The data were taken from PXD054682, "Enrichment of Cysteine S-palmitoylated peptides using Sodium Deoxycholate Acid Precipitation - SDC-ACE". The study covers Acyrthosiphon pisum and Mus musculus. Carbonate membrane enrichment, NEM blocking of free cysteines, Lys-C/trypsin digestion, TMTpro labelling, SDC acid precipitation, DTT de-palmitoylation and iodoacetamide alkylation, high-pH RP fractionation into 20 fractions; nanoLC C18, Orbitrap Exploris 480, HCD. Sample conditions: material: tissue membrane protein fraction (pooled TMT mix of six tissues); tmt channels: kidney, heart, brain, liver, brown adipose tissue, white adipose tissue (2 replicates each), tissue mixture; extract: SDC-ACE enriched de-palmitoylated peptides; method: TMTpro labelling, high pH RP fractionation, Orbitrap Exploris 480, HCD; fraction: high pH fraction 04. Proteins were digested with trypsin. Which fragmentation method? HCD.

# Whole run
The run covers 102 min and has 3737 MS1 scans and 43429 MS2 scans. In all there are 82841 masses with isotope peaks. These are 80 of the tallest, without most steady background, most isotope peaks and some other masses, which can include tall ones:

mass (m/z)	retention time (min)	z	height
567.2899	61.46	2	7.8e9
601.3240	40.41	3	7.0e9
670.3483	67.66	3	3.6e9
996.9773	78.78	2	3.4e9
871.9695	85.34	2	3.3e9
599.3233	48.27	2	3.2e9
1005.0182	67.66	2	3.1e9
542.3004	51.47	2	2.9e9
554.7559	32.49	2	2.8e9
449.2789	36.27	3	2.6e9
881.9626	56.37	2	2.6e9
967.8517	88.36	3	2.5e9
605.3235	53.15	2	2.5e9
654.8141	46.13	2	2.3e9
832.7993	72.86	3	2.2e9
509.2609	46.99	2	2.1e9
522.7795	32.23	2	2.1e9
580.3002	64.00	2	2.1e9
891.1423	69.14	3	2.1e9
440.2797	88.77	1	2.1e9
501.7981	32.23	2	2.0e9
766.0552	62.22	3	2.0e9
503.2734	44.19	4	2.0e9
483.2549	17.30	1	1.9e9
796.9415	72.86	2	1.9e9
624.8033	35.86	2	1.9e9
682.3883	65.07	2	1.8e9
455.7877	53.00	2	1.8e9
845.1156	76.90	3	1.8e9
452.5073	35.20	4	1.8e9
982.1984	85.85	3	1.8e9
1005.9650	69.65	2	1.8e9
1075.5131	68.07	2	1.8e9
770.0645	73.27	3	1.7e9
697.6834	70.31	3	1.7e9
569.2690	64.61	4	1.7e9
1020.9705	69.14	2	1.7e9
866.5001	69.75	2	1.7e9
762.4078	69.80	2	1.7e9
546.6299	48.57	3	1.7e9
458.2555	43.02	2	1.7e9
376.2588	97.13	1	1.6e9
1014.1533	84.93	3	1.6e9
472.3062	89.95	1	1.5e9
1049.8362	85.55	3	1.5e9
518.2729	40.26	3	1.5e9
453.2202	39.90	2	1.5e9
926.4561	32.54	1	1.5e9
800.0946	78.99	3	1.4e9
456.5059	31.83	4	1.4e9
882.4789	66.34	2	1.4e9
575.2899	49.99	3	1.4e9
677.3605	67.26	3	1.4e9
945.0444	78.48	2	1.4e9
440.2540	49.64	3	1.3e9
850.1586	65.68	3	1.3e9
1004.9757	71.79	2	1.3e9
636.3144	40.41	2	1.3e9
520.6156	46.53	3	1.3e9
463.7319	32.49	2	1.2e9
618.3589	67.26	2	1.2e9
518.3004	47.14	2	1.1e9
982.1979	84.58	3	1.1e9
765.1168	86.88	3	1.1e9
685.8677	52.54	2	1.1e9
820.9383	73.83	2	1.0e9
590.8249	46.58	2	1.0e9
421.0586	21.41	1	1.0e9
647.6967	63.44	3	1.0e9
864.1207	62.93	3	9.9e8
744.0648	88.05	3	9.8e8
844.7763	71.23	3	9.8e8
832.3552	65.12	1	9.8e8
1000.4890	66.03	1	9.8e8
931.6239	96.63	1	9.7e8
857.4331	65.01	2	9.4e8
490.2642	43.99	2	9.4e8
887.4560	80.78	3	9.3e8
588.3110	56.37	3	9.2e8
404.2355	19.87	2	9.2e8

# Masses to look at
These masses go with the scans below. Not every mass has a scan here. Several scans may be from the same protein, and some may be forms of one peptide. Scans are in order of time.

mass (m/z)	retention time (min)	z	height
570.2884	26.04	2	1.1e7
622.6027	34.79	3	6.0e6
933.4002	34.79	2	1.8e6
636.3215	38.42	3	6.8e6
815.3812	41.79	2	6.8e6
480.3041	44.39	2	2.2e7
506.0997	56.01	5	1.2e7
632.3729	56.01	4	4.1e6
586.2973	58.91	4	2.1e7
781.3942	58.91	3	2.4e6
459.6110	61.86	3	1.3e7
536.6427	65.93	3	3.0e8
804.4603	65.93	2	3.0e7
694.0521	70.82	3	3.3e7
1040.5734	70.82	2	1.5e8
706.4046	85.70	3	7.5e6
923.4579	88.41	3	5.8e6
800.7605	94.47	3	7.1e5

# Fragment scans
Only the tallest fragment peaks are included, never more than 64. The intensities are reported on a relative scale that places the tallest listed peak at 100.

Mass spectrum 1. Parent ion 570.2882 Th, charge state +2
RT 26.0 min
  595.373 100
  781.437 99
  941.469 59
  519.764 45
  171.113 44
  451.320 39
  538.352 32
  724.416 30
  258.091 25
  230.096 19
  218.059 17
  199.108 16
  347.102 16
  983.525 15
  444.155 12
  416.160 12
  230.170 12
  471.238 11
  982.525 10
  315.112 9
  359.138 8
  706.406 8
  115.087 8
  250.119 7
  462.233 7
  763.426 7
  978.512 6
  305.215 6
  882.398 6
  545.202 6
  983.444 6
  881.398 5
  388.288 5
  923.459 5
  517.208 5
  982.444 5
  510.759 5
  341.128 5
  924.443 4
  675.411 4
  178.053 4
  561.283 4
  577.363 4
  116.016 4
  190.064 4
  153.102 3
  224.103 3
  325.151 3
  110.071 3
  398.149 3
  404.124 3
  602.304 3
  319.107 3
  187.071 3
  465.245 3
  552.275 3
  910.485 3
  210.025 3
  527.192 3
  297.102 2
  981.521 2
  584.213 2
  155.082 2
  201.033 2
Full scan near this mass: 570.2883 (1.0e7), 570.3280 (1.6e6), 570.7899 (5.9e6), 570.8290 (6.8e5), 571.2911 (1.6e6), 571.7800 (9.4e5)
Peak annotations:
mz,ion
451.320,y1
538.352,y2
595.373,y3
724.416,y4
781.437,y5
941.469,y6
471.238,y6^2
519.764,y7^2
199.108,b2
359.138,b3
416.160,b4
545.202,b5
577.363,y3-H2O
706.406,y4-H2O
763.426,y5-H2O
923.459,y6-H2O
924.443,y6-NH3
462.233,y6-H2O^2
510.759,y7-H2O^2
341.128,b3-H2O
398.149,b4-H2O
527.192,b5-H2O
584.213,b6-H2O
171.113,a2
517.208,a5
561.283,precursor-H2O^2
187.071,internal GE
190.064,internal C(+57.02)G-CO
218.059,internal C(+57.02)G
230.096,internal PC(+57.02)-CO
258.091,internal PC(+57.02)
315.112,internal PC(+57.02)G
347.102,internal C(+57.02)GE
404.124,internal C(+57.02)GEG
444.155,internal PC(+57.02)GE
305.215,tag ion
Ranking: {"TPC(+57.02)GEGSK(+304.21)": 0.99}
From: Small ribosomal subunit protein uS10 (Rps20, P60867)

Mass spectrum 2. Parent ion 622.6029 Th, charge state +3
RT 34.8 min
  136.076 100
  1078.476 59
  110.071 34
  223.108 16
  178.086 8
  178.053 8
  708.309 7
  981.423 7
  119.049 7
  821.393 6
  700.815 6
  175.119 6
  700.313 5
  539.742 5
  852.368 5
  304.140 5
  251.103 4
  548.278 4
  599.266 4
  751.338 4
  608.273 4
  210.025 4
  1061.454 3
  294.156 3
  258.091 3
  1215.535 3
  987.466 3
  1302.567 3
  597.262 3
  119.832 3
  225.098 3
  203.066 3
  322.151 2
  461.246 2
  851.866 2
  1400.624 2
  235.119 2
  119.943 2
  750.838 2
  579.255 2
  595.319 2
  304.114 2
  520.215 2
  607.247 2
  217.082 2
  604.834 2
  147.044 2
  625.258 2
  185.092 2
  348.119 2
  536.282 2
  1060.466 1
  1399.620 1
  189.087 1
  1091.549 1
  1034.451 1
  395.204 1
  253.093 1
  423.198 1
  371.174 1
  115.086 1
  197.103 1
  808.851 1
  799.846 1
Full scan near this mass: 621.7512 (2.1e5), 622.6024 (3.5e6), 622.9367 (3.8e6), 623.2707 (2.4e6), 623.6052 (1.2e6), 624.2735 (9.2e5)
Peak annotations:
mz,ion
175.119,y1
461.246,y4
548.278,y5
708.309,y6
821.393,y7
981.423,y8
1078.476,y9
539.742,y9^2
1215.535,y10
608.273,y10^2
1302.567,y11
1399.620,y12
700.313,y12^2
750.838,y13^2
851.866,y15^2
251.103,b2
1060.466,y9-H2O
1061.454,y9-NH3
599.266,y10-H2O^2
348.119,b3-H2O
223.108,a2
185.092,internal PS
189.087,internal DT-CO
197.103,internal SH-CO
203.066,internal SD
217.082,internal DT
225.098,internal SH
235.119,internal HP
258.091,internal PC(+57.02)
304.114,internal SDT
304.140,internal PSH-H2O
322.151,internal PSH
371.174,internal PC(+57.02)L
423.198,internal TPSH
110.071,H immonium
136.076,Y immonium
700.815,y12^2 13C
1400.624,y12 13C
Ranking: {"YSDTPSHPC(+57.02)LC(+57.02)SGTQR": 0.99}
From: Potassium channel subfamily K member 3 (Kcnk3, O35111)

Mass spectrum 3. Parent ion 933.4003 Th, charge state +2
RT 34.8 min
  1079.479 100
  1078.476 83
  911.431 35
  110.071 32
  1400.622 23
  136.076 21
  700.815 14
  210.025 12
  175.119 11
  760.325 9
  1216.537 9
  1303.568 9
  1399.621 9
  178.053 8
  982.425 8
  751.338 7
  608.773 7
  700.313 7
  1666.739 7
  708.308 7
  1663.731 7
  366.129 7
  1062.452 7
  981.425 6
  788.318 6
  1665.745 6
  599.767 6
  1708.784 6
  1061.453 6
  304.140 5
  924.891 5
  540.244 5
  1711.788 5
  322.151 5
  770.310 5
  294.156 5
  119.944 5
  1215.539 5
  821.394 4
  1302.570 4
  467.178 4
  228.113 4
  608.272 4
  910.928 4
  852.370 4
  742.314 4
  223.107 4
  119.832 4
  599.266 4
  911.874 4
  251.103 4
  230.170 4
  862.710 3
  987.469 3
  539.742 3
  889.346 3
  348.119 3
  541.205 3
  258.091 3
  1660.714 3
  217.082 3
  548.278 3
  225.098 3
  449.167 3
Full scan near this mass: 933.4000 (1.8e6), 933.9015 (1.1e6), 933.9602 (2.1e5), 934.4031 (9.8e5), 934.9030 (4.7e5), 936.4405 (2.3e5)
The same neutral mass as scan 2, in a different charge state and at about the same time. The peaks in common include scan 2's y8, y9, y9^2, y10, y10^2, y11, y12 and y12^2.
Peak annotations:
mz,ion
175.119,y1
548.278,y5
708.308,y6
821.394,y7
981.425,y8
1078.476,y9
539.742,y9^2
1215.539,y10
608.272,y10^2
1302.570,y11
1399.621,y12
700.313,y12^2
251.103,b2
366.129,b3
467.178,b4
788.318,b7
1061.453,y9-NH3
599.266,y10-H2O^2
348.119,b3-H2O
449.167,b4-H2O
770.310,b7-H2O
223.107,a2
760.325,a7
924.891,precursor-NH3^2
217.082,internal DT
225.098,internal SH
258.091,internal PC(+57.02)
304.140,internal PSH-H2O
322.151,internal PSH
110.071,H immonium
136.076,Y immonium
982.425,y8 13C
1062.452,y9-NH3 13C
1079.479,y9 13C
Ranking: {"YSDTPSHPC(+57.02)LC(+57.02)SGTQR": 0.99}
From: Potassium channel subfamily K member 3 (Kcnk3, O35111)

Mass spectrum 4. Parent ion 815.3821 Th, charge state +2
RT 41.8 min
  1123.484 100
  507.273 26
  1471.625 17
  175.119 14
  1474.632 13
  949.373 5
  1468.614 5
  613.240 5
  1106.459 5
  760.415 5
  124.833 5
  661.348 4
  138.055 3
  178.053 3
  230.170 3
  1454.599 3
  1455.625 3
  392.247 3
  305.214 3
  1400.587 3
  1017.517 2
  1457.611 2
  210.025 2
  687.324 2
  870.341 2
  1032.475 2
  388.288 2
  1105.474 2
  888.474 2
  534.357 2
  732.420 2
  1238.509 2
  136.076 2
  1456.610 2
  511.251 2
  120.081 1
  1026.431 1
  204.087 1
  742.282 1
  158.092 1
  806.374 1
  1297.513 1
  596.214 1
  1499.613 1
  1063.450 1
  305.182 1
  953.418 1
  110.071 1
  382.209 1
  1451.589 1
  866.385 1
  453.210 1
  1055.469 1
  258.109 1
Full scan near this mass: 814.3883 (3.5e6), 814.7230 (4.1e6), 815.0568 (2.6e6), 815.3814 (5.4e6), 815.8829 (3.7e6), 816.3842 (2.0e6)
Peak annotations:
mz,ion
175.119,y1
453.210,y3
613.240,y4
742.282,y5
870.341,y6
1026.431,y8
1123.484,y9
1238.509,y10
392.247,b1
507.273,b2
661.348,b4
760.415,b5
888.474,b6
1017.517,b7
158.092,y1-NH3
596.214,y4-NH3
1105.474,y9-H2O
1106.459,y9-NH3
732.420,a5
806.374,precursor-H2O^2
258.109,internal QE
382.209,internal PGVQ
511.251,internal PGVQE
136.076,Y immonium
305.214,tag ion
Ranking: {"(+304.21)-SDPGVQEC(+57.02)YDR": 0.99}
From: Guanine nucleotide-binding protein subunit alpha-11 (Gna11, P21278)

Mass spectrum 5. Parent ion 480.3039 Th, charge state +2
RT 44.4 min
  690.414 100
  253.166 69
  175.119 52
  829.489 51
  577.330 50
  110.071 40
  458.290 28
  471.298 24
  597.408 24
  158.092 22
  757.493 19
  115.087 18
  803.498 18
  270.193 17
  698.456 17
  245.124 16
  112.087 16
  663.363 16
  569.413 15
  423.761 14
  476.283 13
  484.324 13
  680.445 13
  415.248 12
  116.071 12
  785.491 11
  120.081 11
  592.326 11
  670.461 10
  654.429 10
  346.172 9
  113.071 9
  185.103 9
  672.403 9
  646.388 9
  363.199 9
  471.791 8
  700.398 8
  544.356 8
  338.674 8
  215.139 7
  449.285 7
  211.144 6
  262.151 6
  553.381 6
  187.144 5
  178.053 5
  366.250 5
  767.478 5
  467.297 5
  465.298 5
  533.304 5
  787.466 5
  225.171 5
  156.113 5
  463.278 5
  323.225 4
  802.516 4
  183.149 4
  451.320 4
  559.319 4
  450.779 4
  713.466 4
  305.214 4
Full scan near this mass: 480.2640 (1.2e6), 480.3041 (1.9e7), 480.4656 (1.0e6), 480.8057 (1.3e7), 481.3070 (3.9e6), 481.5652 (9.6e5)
Peak annotations:
mz,ion
175.119,y1
262.151,y2
363.199,y3
476.283,y4
577.330,y5
690.414,y6
423.761,y7^2
270.193,b2
484.324,b4
597.408,b5
698.456,b6
785.491,b7
158.092,y1-NH3
245.124,y2-NH3
346.172,y3-NH3
559.319,y5-H2O
672.403,y6-H2O
829.489,y7-NH3
415.248,y7-NH3^2
253.166,b2-NH3
366.250,b3-NH3
467.297,b4-NH3
680.445,b6-H2O
767.478,b7-H2O
569.413,a5
670.461,a6
757.493,a7
471.298,precursor-H2O^2
471.791,precursor-NH3^2
187.144,internal IT-CO
215.139,internal IT
112.087,R-NH3 immonium
Ranking: {"IRITLTSR": 0.99}
From: Small ribosomal subunit protein uS10 (Rps20, P60867)

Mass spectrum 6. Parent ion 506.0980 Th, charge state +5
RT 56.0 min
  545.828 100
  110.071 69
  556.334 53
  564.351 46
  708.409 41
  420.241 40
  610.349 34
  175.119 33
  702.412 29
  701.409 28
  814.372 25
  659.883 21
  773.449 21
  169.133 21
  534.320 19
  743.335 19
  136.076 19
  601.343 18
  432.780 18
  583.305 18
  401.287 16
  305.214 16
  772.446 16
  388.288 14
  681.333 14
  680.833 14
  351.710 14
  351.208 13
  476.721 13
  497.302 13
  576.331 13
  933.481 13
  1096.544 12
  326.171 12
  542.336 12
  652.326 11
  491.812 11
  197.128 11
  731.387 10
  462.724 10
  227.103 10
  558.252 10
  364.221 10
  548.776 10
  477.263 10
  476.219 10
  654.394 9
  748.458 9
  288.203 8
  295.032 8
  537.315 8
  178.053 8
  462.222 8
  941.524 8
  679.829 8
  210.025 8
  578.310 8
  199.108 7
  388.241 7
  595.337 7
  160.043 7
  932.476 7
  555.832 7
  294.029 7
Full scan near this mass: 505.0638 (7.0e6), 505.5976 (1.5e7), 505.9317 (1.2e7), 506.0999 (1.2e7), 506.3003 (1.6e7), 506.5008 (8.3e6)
Peak annotations:
mz,ion
175.119,y1
288.203,y2
432.780,y7^2
497.302,y8^2
545.828,y9^2
364.221,y9^3
610.349,y10^2
659.883,y11^2
708.409,y12^2
420.241,b1
578.310,b3
556.334,b5^2
654.394,b7^2
748.458,y6-NH3
537.315,y9-NH3^2
601.343,y10-H2O^2
169.133,internal PV-CO
197.128,internal PV
199.108,internal TP
227.103,internal EP
326.171,internal PVE
110.071,H immonium
305.214,tag ion
Ranking: {"(+304.21)-DTGK(+304.21)TPVEPEVAIHRIR": 0.99}
From: Small ribosomal subunit protein uS10 (Rps20, P60867)
Looks chimeric with: (+304.21)-DYC(+57.02)AHYLIR, 3+, precursor 505.60. Ions: y3 401.287, y4 564.351, b2 583.305, y5 701.409, b3 743.335, y6 772.446, b4 814.372, y7 932.476

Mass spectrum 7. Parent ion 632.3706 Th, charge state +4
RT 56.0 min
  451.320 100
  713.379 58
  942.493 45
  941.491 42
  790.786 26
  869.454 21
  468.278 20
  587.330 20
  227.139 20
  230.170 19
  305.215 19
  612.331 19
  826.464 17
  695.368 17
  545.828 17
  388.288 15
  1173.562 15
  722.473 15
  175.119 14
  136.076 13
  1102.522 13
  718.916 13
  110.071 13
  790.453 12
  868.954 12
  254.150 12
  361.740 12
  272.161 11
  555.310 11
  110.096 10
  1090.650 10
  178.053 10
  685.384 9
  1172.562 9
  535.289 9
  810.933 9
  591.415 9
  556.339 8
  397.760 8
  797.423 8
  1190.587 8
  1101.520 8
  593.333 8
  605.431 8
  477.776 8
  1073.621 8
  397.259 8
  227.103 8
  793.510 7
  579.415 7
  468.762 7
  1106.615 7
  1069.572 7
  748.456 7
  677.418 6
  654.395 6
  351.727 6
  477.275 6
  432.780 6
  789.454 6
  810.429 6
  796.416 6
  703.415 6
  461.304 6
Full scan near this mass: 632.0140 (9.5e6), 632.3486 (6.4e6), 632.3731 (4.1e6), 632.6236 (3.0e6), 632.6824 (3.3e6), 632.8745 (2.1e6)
Same neutral mass as scan 6, at another charge and at about the same time. The peaks in common include scan 6's b5^2, b7^2, y1, y7^2 and y9^2.
Peak annotations:
mz,ion
175.119,y1
432.780,y7^2
1090.650,y9
545.828,y9^2
556.339,b5^2
654.395,b7^2
718.916,b8^2
677.418,y5-NH3
748.456,y6-NH3
1073.621,y9-NH3
110.071,H immonium
305.215,tag ion
Ranking: {"(+304.21)-DTGK(+304.21)TPVEPEVAIHRIR": 0.90}
From: Small ribosomal subunit protein uS10 (Rps20, P60867)

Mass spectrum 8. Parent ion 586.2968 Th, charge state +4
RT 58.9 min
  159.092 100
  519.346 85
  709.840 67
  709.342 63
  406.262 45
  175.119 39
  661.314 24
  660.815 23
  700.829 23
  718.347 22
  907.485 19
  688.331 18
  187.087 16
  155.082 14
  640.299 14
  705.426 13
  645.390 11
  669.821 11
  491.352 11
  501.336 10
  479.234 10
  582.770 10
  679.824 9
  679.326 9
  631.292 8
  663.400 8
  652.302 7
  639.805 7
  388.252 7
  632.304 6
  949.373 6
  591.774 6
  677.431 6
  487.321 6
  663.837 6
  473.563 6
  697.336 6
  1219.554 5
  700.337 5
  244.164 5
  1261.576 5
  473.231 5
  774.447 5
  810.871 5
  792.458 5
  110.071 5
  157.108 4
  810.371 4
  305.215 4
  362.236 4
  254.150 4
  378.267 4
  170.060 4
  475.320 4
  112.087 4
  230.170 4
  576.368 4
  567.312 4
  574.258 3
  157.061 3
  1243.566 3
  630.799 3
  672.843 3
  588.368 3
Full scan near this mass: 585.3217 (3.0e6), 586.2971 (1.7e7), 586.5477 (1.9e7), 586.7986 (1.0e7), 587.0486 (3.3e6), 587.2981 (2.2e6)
Peak annotations:
mz,ion
175.119,y1
487.321,y3
244.164,y3^2
591.774,y8^2
669.821,y10^2
718.347,y11^2
479.234,y11^3
406.262,b1
519.346,b2
705.426,b3
792.458,b4
907.485,b5
157.108,y1-H2O
582.770,y8-H2O^2
632.304,y9-H2O^2
660.815,y10-H2O^2
709.342,y11-H2O^2
709.840,y11-NH3^2
810.371,y13-H2O^2
810.871,y13-NH3^2
501.336,b2-H2O
774.447,b4-H2O
378.267,a1
491.352,a2
677.431,a3
155.082,internal PG
254.150,internal PGV
112.087,R-NH3 immonium
159.092,W immonium
305.215,tag ion
661.314,y10-H2O^2 13C
Ranking: {"(+304.21)-TLWSDPGVQEC(+57.02)YDRRR": 0.99}
From: Guanine nucleotide-binding protein subunit alpha-11 (Gna11, P21278)

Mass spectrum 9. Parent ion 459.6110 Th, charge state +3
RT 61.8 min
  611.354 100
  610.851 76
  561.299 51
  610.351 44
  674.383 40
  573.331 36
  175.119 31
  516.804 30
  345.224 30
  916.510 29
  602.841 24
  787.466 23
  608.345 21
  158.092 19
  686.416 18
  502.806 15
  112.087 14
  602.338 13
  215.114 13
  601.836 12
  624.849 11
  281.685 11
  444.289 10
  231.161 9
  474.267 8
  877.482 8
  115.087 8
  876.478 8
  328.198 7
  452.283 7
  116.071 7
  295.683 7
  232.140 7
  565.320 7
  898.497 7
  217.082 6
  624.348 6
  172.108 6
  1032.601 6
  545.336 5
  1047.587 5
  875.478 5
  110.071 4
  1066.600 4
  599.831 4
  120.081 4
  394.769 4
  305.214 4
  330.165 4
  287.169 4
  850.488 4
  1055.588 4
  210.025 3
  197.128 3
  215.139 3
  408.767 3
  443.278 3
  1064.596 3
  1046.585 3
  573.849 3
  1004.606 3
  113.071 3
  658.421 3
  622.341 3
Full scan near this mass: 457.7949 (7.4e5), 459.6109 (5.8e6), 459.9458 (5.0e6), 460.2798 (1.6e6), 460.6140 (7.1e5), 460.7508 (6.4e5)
Peak annotations:
mz,ion
175.119,y1
232.140,y2
345.224,y3
474.267,y4
561.299,y5
674.383,y6
787.466,y7
916.510,y8
231.161,b1^2
295.683,b2^2
408.767,b4^2
452.283,b5^2
1032.601,b6
516.804,b6^2
158.092,y1-NH3
215.114,y2-NH3
328.198,y3-NH3
898.497,y8-H2O
573.331,b2-NH3
287.169,b2-NH3^2
686.416,b3-NH3
443.278,b5-H2O^2
1004.606,a6
217.082,internal SE
330.165,internal LSE
112.087,R-NH3 immonium
305.214,tag ion
Ranking: {"(+304.21)-REILSELGR": 0.99}
From: Stalled ribosome sensor GCN1 (Gcn1, E9PVA8)

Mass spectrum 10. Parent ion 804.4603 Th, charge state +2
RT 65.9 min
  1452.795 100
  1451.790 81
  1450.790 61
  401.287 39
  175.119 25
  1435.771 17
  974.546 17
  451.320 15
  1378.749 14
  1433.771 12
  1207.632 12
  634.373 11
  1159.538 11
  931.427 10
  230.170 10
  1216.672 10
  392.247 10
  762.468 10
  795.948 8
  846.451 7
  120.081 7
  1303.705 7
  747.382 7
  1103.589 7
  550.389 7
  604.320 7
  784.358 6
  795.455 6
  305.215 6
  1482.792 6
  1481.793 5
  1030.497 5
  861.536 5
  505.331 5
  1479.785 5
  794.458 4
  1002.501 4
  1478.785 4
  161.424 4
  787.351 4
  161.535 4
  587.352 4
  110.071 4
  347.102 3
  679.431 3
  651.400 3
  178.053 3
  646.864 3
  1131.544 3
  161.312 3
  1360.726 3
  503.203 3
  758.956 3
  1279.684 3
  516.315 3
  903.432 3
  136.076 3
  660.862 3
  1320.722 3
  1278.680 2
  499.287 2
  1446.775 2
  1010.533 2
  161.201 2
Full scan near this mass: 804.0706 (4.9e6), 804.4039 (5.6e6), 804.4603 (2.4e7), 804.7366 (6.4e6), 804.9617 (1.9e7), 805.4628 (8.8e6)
Peak annotations:
mz,ion
175.119,y1
401.287,y3
516.315,y4
587.352,y5
747.382,y6
846.451,y7
762.468,b4
861.536,b5
1207.632,b8
604.320,b8^2
1320.722,b9
660.862,b9^2
499.287,y4-NH3
795.455,precursor-H2O^2
795.948,precursor-NH3^2
347.102,internal C(+57.02)AD
305.215,tag ion
Ranking: {"SLEK(+304.21)VC(+57.02)ADLIR": 0.99}
From: Small ribosomal subunit protein uS10 (Rps20, P60867)

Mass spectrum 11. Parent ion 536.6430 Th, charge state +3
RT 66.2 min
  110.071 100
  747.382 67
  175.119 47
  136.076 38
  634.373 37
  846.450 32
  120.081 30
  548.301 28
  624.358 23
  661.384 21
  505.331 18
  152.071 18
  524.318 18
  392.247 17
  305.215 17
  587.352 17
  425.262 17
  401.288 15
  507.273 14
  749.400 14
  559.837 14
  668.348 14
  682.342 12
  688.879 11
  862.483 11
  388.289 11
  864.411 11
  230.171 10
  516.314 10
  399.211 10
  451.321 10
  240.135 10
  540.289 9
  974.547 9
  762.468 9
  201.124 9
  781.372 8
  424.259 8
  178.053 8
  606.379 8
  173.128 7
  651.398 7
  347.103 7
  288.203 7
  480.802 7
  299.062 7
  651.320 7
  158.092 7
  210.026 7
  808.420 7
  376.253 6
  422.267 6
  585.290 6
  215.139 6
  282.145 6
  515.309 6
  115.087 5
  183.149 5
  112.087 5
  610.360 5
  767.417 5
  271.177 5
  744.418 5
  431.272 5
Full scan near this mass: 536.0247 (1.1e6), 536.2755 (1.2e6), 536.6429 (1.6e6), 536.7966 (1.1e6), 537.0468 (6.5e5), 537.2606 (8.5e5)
The same neutral mass as scan 10, in a different charge state and at about the same time. Shared peaks include that scan's b4, y1, y3, y4, y5, y6 and y7.
Peak annotations:
mz,ion
175.119,y1
288.203,y2
401.288,y3
516.314,y4
587.352,y5
747.382,y6
846.450,y7
201.124,b2
762.468,b4
431.272,b5^2
158.092,y1-NH3
271.177,y2-NH3
422.267,b5-H2O^2
173.128,a2
347.103,internal C(+57.02)AD
112.087,R-NH3 immonium
305.215,tag ion
Ranking: {"SLEK(+304.21)VC(+57.02)ADLIR": 0.99}
From: Small ribosomal subunit protein uS10 (Rps20, P60867)

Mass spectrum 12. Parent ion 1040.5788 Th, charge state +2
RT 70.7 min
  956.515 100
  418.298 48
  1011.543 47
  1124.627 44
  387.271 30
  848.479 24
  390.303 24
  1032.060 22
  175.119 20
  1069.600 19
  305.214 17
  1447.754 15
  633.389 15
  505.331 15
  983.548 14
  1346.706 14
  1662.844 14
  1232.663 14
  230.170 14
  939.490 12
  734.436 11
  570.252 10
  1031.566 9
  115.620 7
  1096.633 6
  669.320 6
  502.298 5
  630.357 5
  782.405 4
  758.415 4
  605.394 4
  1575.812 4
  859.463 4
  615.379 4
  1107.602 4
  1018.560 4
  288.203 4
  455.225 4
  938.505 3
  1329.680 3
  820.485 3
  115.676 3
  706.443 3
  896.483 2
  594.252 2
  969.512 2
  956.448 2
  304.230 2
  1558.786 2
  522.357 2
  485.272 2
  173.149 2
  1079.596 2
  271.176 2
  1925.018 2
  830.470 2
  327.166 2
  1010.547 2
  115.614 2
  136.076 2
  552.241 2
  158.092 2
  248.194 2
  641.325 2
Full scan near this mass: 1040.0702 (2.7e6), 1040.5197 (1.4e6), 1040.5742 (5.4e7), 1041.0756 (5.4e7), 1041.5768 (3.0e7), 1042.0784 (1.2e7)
Peak annotations:
mz,ion
175.119,y1
288.203,y2
387.271,y3
502.298,y4
630.357,y5
758.415,y6
859.463,y7
956.515,y8
1069.600,y9
1232.663,y10
1346.706,y11
1447.754,y12
1575.812,y13
1662.844,y14
418.298,b1
505.331,b2
633.389,b3
734.436,b4
848.479,b5
1011.543,b6
1124.627,b7
158.092,y1-NH3
271.176,y2-NH3
485.272,y4-NH3
938.505,y8-H2O
939.490,y8-NH3
1329.680,y11-NH3
1558.786,y13-NH3
615.379,b3-H2O
830.470,b5-H2O
1107.602,b7-NH3
390.303,a1
605.394,a3
706.443,a4
820.485,a5
983.548,a6
1096.633,a7
1031.566,precursor-H2O^2
1032.060,precursor-NH3^2
327.166,internal PTQ
455.225,internal PTQQ
570.252,internal PTQQD
669.320,internal PTQQDV
136.076,Y immonium
305.214,tag ion
Ranking: {"(+304.21)-ISQTNYIPTQQDVLR": 0.90}
From: Guanine nucleotide-binding protein G(i) subunit alpha-3 (Gnai3, Q9DC51)

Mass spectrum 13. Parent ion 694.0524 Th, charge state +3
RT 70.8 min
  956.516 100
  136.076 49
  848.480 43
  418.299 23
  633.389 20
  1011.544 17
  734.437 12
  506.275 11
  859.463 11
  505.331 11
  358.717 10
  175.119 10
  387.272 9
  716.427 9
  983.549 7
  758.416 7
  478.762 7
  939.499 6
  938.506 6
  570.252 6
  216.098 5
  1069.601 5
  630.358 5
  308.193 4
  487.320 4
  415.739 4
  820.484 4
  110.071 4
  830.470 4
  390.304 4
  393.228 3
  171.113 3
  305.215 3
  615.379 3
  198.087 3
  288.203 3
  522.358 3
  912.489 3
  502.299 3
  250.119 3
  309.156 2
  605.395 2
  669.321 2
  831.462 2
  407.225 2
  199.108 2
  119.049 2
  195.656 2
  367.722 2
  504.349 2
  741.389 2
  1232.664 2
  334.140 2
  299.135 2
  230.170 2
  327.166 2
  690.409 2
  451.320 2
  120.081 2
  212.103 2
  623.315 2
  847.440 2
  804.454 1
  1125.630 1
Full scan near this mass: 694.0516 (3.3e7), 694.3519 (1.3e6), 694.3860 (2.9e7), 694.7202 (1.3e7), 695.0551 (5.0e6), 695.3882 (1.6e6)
Same neutral mass as scan 12, in a different charge state and at about the same time. Recurring here: scan 12's y3, y4, y5, y6, y7, y8, y9 and y10.
Peak annotations:
mz,ion
175.119,y1
288.203,y2
387.272,y3
502.299,y4
630.358,y5
758.416,y6
859.463,y7
956.516,y8
478.762,y8^2
1069.601,y9
1232.664,y10
418.299,b1
505.331,b2
633.389,b3
734.437,b4
848.480,b5
1011.544,b6
741.389,y6-NH3
938.506,y8-H2O
939.499,y8-NH3
487.320,b2-H2O
615.379,b3-H2O
716.427,b4-H2O
830.470,b5-H2O
390.304,a1
605.395,a3
820.484,a5
983.549,a6
171.113,internal PT-CO
198.087,internal SQ-H2O
199.108,internal PT
216.098,internal SQ
309.156,internal PTQ-H2O
327.166,internal PTQ
570.252,internal PTQQD
669.321,internal PTQQDV
136.076,Y immonium
305.215,tag ion
Ranking: {"(+304.21)-ISQTNYIPTQQDVLR": 0.99}
From: Guanine nucleotide-binding protein G(i) subunit alpha-3 (Gnai3, Q9DC51)

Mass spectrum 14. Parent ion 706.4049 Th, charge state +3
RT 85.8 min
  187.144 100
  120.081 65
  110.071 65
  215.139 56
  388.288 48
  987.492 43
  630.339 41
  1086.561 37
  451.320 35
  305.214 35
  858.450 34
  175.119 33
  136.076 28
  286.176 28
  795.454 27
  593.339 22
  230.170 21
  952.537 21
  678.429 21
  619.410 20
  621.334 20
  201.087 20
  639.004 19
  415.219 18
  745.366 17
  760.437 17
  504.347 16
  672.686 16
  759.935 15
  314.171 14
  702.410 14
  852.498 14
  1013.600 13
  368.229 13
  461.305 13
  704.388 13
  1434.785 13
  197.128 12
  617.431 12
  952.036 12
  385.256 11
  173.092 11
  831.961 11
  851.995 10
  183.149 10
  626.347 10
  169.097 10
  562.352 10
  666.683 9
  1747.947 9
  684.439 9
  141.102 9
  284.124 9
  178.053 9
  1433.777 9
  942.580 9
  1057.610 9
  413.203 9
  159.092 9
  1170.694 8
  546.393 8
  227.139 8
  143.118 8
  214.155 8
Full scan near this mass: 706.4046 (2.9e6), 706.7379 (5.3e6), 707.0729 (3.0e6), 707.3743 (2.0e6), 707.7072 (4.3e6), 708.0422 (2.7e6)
Peak annotations:
mz,ion
175.119,y1
385.256,y3
630.339,y5
745.366,y6
858.450,y7
987.492,y8
1086.561,y9
759.935,y10^2
795.454,y11^2
851.995,y12^2
952.036,y14^2
215.139,b2
286.176,b3
415.219,b4
368.229,y3-NH3
197.128,b2-H2O
187.144,a2
314.171,internal LAE
617.431,internal IAK(+304.21)
305.214,tag ion
760.437,y10^2 13C
852.498,y12^2 13C
952.537,y14^2 13C
Ranking: {"TLAEIAK(+304.21)VELDNMPLR": 0.99}
From: Non-POU domain-containing octamer-binding protein (Nono, Q99K48)

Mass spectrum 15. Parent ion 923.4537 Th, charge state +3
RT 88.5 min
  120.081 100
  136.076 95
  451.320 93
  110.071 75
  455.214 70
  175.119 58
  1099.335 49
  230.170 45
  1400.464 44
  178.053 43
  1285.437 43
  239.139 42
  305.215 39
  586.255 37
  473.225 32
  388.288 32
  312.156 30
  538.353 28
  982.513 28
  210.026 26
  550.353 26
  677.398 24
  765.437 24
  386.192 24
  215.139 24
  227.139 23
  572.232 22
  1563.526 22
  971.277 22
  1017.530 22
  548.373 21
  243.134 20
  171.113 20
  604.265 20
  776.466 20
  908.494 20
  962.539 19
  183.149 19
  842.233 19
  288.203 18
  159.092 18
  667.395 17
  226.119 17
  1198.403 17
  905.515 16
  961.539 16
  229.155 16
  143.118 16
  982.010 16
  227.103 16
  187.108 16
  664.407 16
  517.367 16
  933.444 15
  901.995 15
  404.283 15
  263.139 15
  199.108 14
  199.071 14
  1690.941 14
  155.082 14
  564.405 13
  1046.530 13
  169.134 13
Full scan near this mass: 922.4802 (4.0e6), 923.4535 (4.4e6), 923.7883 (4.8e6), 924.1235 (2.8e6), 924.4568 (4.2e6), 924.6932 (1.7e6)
Peak annotations:
mz,ion
451.320,y1
538.353,y2
667.395,y3
550.353,y4^2
664.407,y6^2
765.437,y8^2
901.995,y10^2
982.010,y11^2
1017.530,y12^2
386.192,b3
473.225,b4
604.265,b5
239.139,b2-H2O
455.214,b4-H2O
586.255,b5-H2O
229.155,a2
305.215,tag ion
982.513,y11^2 13C
Ranking: {"(+42.01)-TLESMMAC(+57.02)C(+57.02)LSDEVK(+304.21)ESK(+304.21)": 0.99}
From: Guanine nucleotide-binding protein subunit alpha-11 (Gna11, P21278)

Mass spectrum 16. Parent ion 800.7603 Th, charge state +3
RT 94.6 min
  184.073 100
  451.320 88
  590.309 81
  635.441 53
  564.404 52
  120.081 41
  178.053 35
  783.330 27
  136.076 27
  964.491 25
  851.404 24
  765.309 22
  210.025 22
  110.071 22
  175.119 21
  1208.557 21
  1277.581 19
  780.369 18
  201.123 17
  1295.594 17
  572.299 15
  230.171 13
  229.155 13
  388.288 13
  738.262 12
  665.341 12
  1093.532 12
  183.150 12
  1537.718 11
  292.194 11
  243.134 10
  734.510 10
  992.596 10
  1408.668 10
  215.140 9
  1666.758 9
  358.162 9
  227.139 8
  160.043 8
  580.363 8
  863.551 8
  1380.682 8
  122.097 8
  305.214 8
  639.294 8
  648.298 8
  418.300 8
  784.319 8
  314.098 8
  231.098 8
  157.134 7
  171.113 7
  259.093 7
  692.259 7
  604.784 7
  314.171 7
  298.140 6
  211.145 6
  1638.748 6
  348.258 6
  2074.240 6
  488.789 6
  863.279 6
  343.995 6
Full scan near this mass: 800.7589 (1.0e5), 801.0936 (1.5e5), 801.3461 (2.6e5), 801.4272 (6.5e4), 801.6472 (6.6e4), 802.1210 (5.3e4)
Peak annotations:
mz,ion
451.320,y1
564.404,y2
635.441,y3
734.510,y4
863.551,y5
992.596,y6
665.341,b5
780.369,b6
851.404,b7
964.491,b8
1093.532,b9
1208.557,b10
604.784,b10^2
1295.594,b11
648.298,b11^2
1408.668,b12
1537.718,b13
1666.758,b14
1277.581,b11-H2O
639.294,b11-H2O^2
1380.682,a12
171.113,internal VA
201.123,internal SL
215.140,internal LE-CO
231.098,internal EE-CO
243.134,internal LE
259.093,internal EE
314.171,internal ALE
358.162,internal LED
120.081,F immonium
305.214,tag ion
Ranking: {"FRDFVDALEDSLEEVALK(+304.21)": 0.99}
From: Pre-B-cell leukemia transcription factor-interacting protein 1 (Pbxip1, Q3TVI8)

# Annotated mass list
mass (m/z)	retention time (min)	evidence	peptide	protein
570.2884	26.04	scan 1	TPC(+57.02)GEGSK(+304.21)	Rps20
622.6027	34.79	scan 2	YSDTPSHPC(+57.02)LC(+57.02)SGTQR	Kcnk3
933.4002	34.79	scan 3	YSDTPSHPC(+57.02)LC(+57.02)SGTQR	Kcnk3
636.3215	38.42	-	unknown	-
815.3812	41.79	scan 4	(+304.21)-SDPGVQEC(+57.02)YDR	Gna11
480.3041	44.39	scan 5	IRITLTSR	Rps20
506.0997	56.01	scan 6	(+304.21)-DTGK(+304.21)TPVEPEVAIHRIR	Rps20
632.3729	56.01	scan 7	(+304.21)-DTGK(+304.21)TPVEPEVAIHRIR	Rps20
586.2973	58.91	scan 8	(+304.21)-TLWSDPGVQEC(+57.02)YDRRR	Gna11
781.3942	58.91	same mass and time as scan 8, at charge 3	(+304.21)-TLWSDPGVQEC(+57.02)YDRRR	Gna11
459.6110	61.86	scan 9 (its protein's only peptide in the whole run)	(+304.21)-REILSELGR	Gcn1 (rests on one peptide)
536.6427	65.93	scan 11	SLEK(+304.21)VC(+57.02)ADLIR	Rps20
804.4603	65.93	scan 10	SLEK(+304.21)VC(+57.02)ADLIR	Rps20
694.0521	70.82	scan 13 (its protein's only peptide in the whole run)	(+304.21)-ISQTNYIPTQQDVLR	Gnai3 (rests on one peptide)
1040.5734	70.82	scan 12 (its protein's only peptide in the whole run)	(+304.21)-ISQTNYIPTQQDVLR	Gnai3 (rests on one peptide)
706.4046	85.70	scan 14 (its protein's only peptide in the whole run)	TLAEIAK(+304.21)VELDNMPLR	Nono (rests on one peptide)
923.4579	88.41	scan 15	(+42.01)-TLESMMAC(+57.02)C(+57.02)LSDEVK(+304.21)ESK(+304.21)	Gna11
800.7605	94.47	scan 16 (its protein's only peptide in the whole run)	FRDFVDALEDSLEEVALK(+304.21)	Pbxip1 (rests on one peptide)

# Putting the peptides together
- Scans 1, 5, 6, 7, 10 and 11: 4 peptides of Small ribosomal subunit protein uS10 (Rps20, P60867). These scans cover residues 5-27, 31-41 and 68-75 of its 119 residues.
- Scans 4, 8 and 15: 3 peptides of Guanine nucleotide-binding protein subunit alpha-11 (Gna11, P21278). These scans cover residues 2-19 and 134-149 of its 359 residues.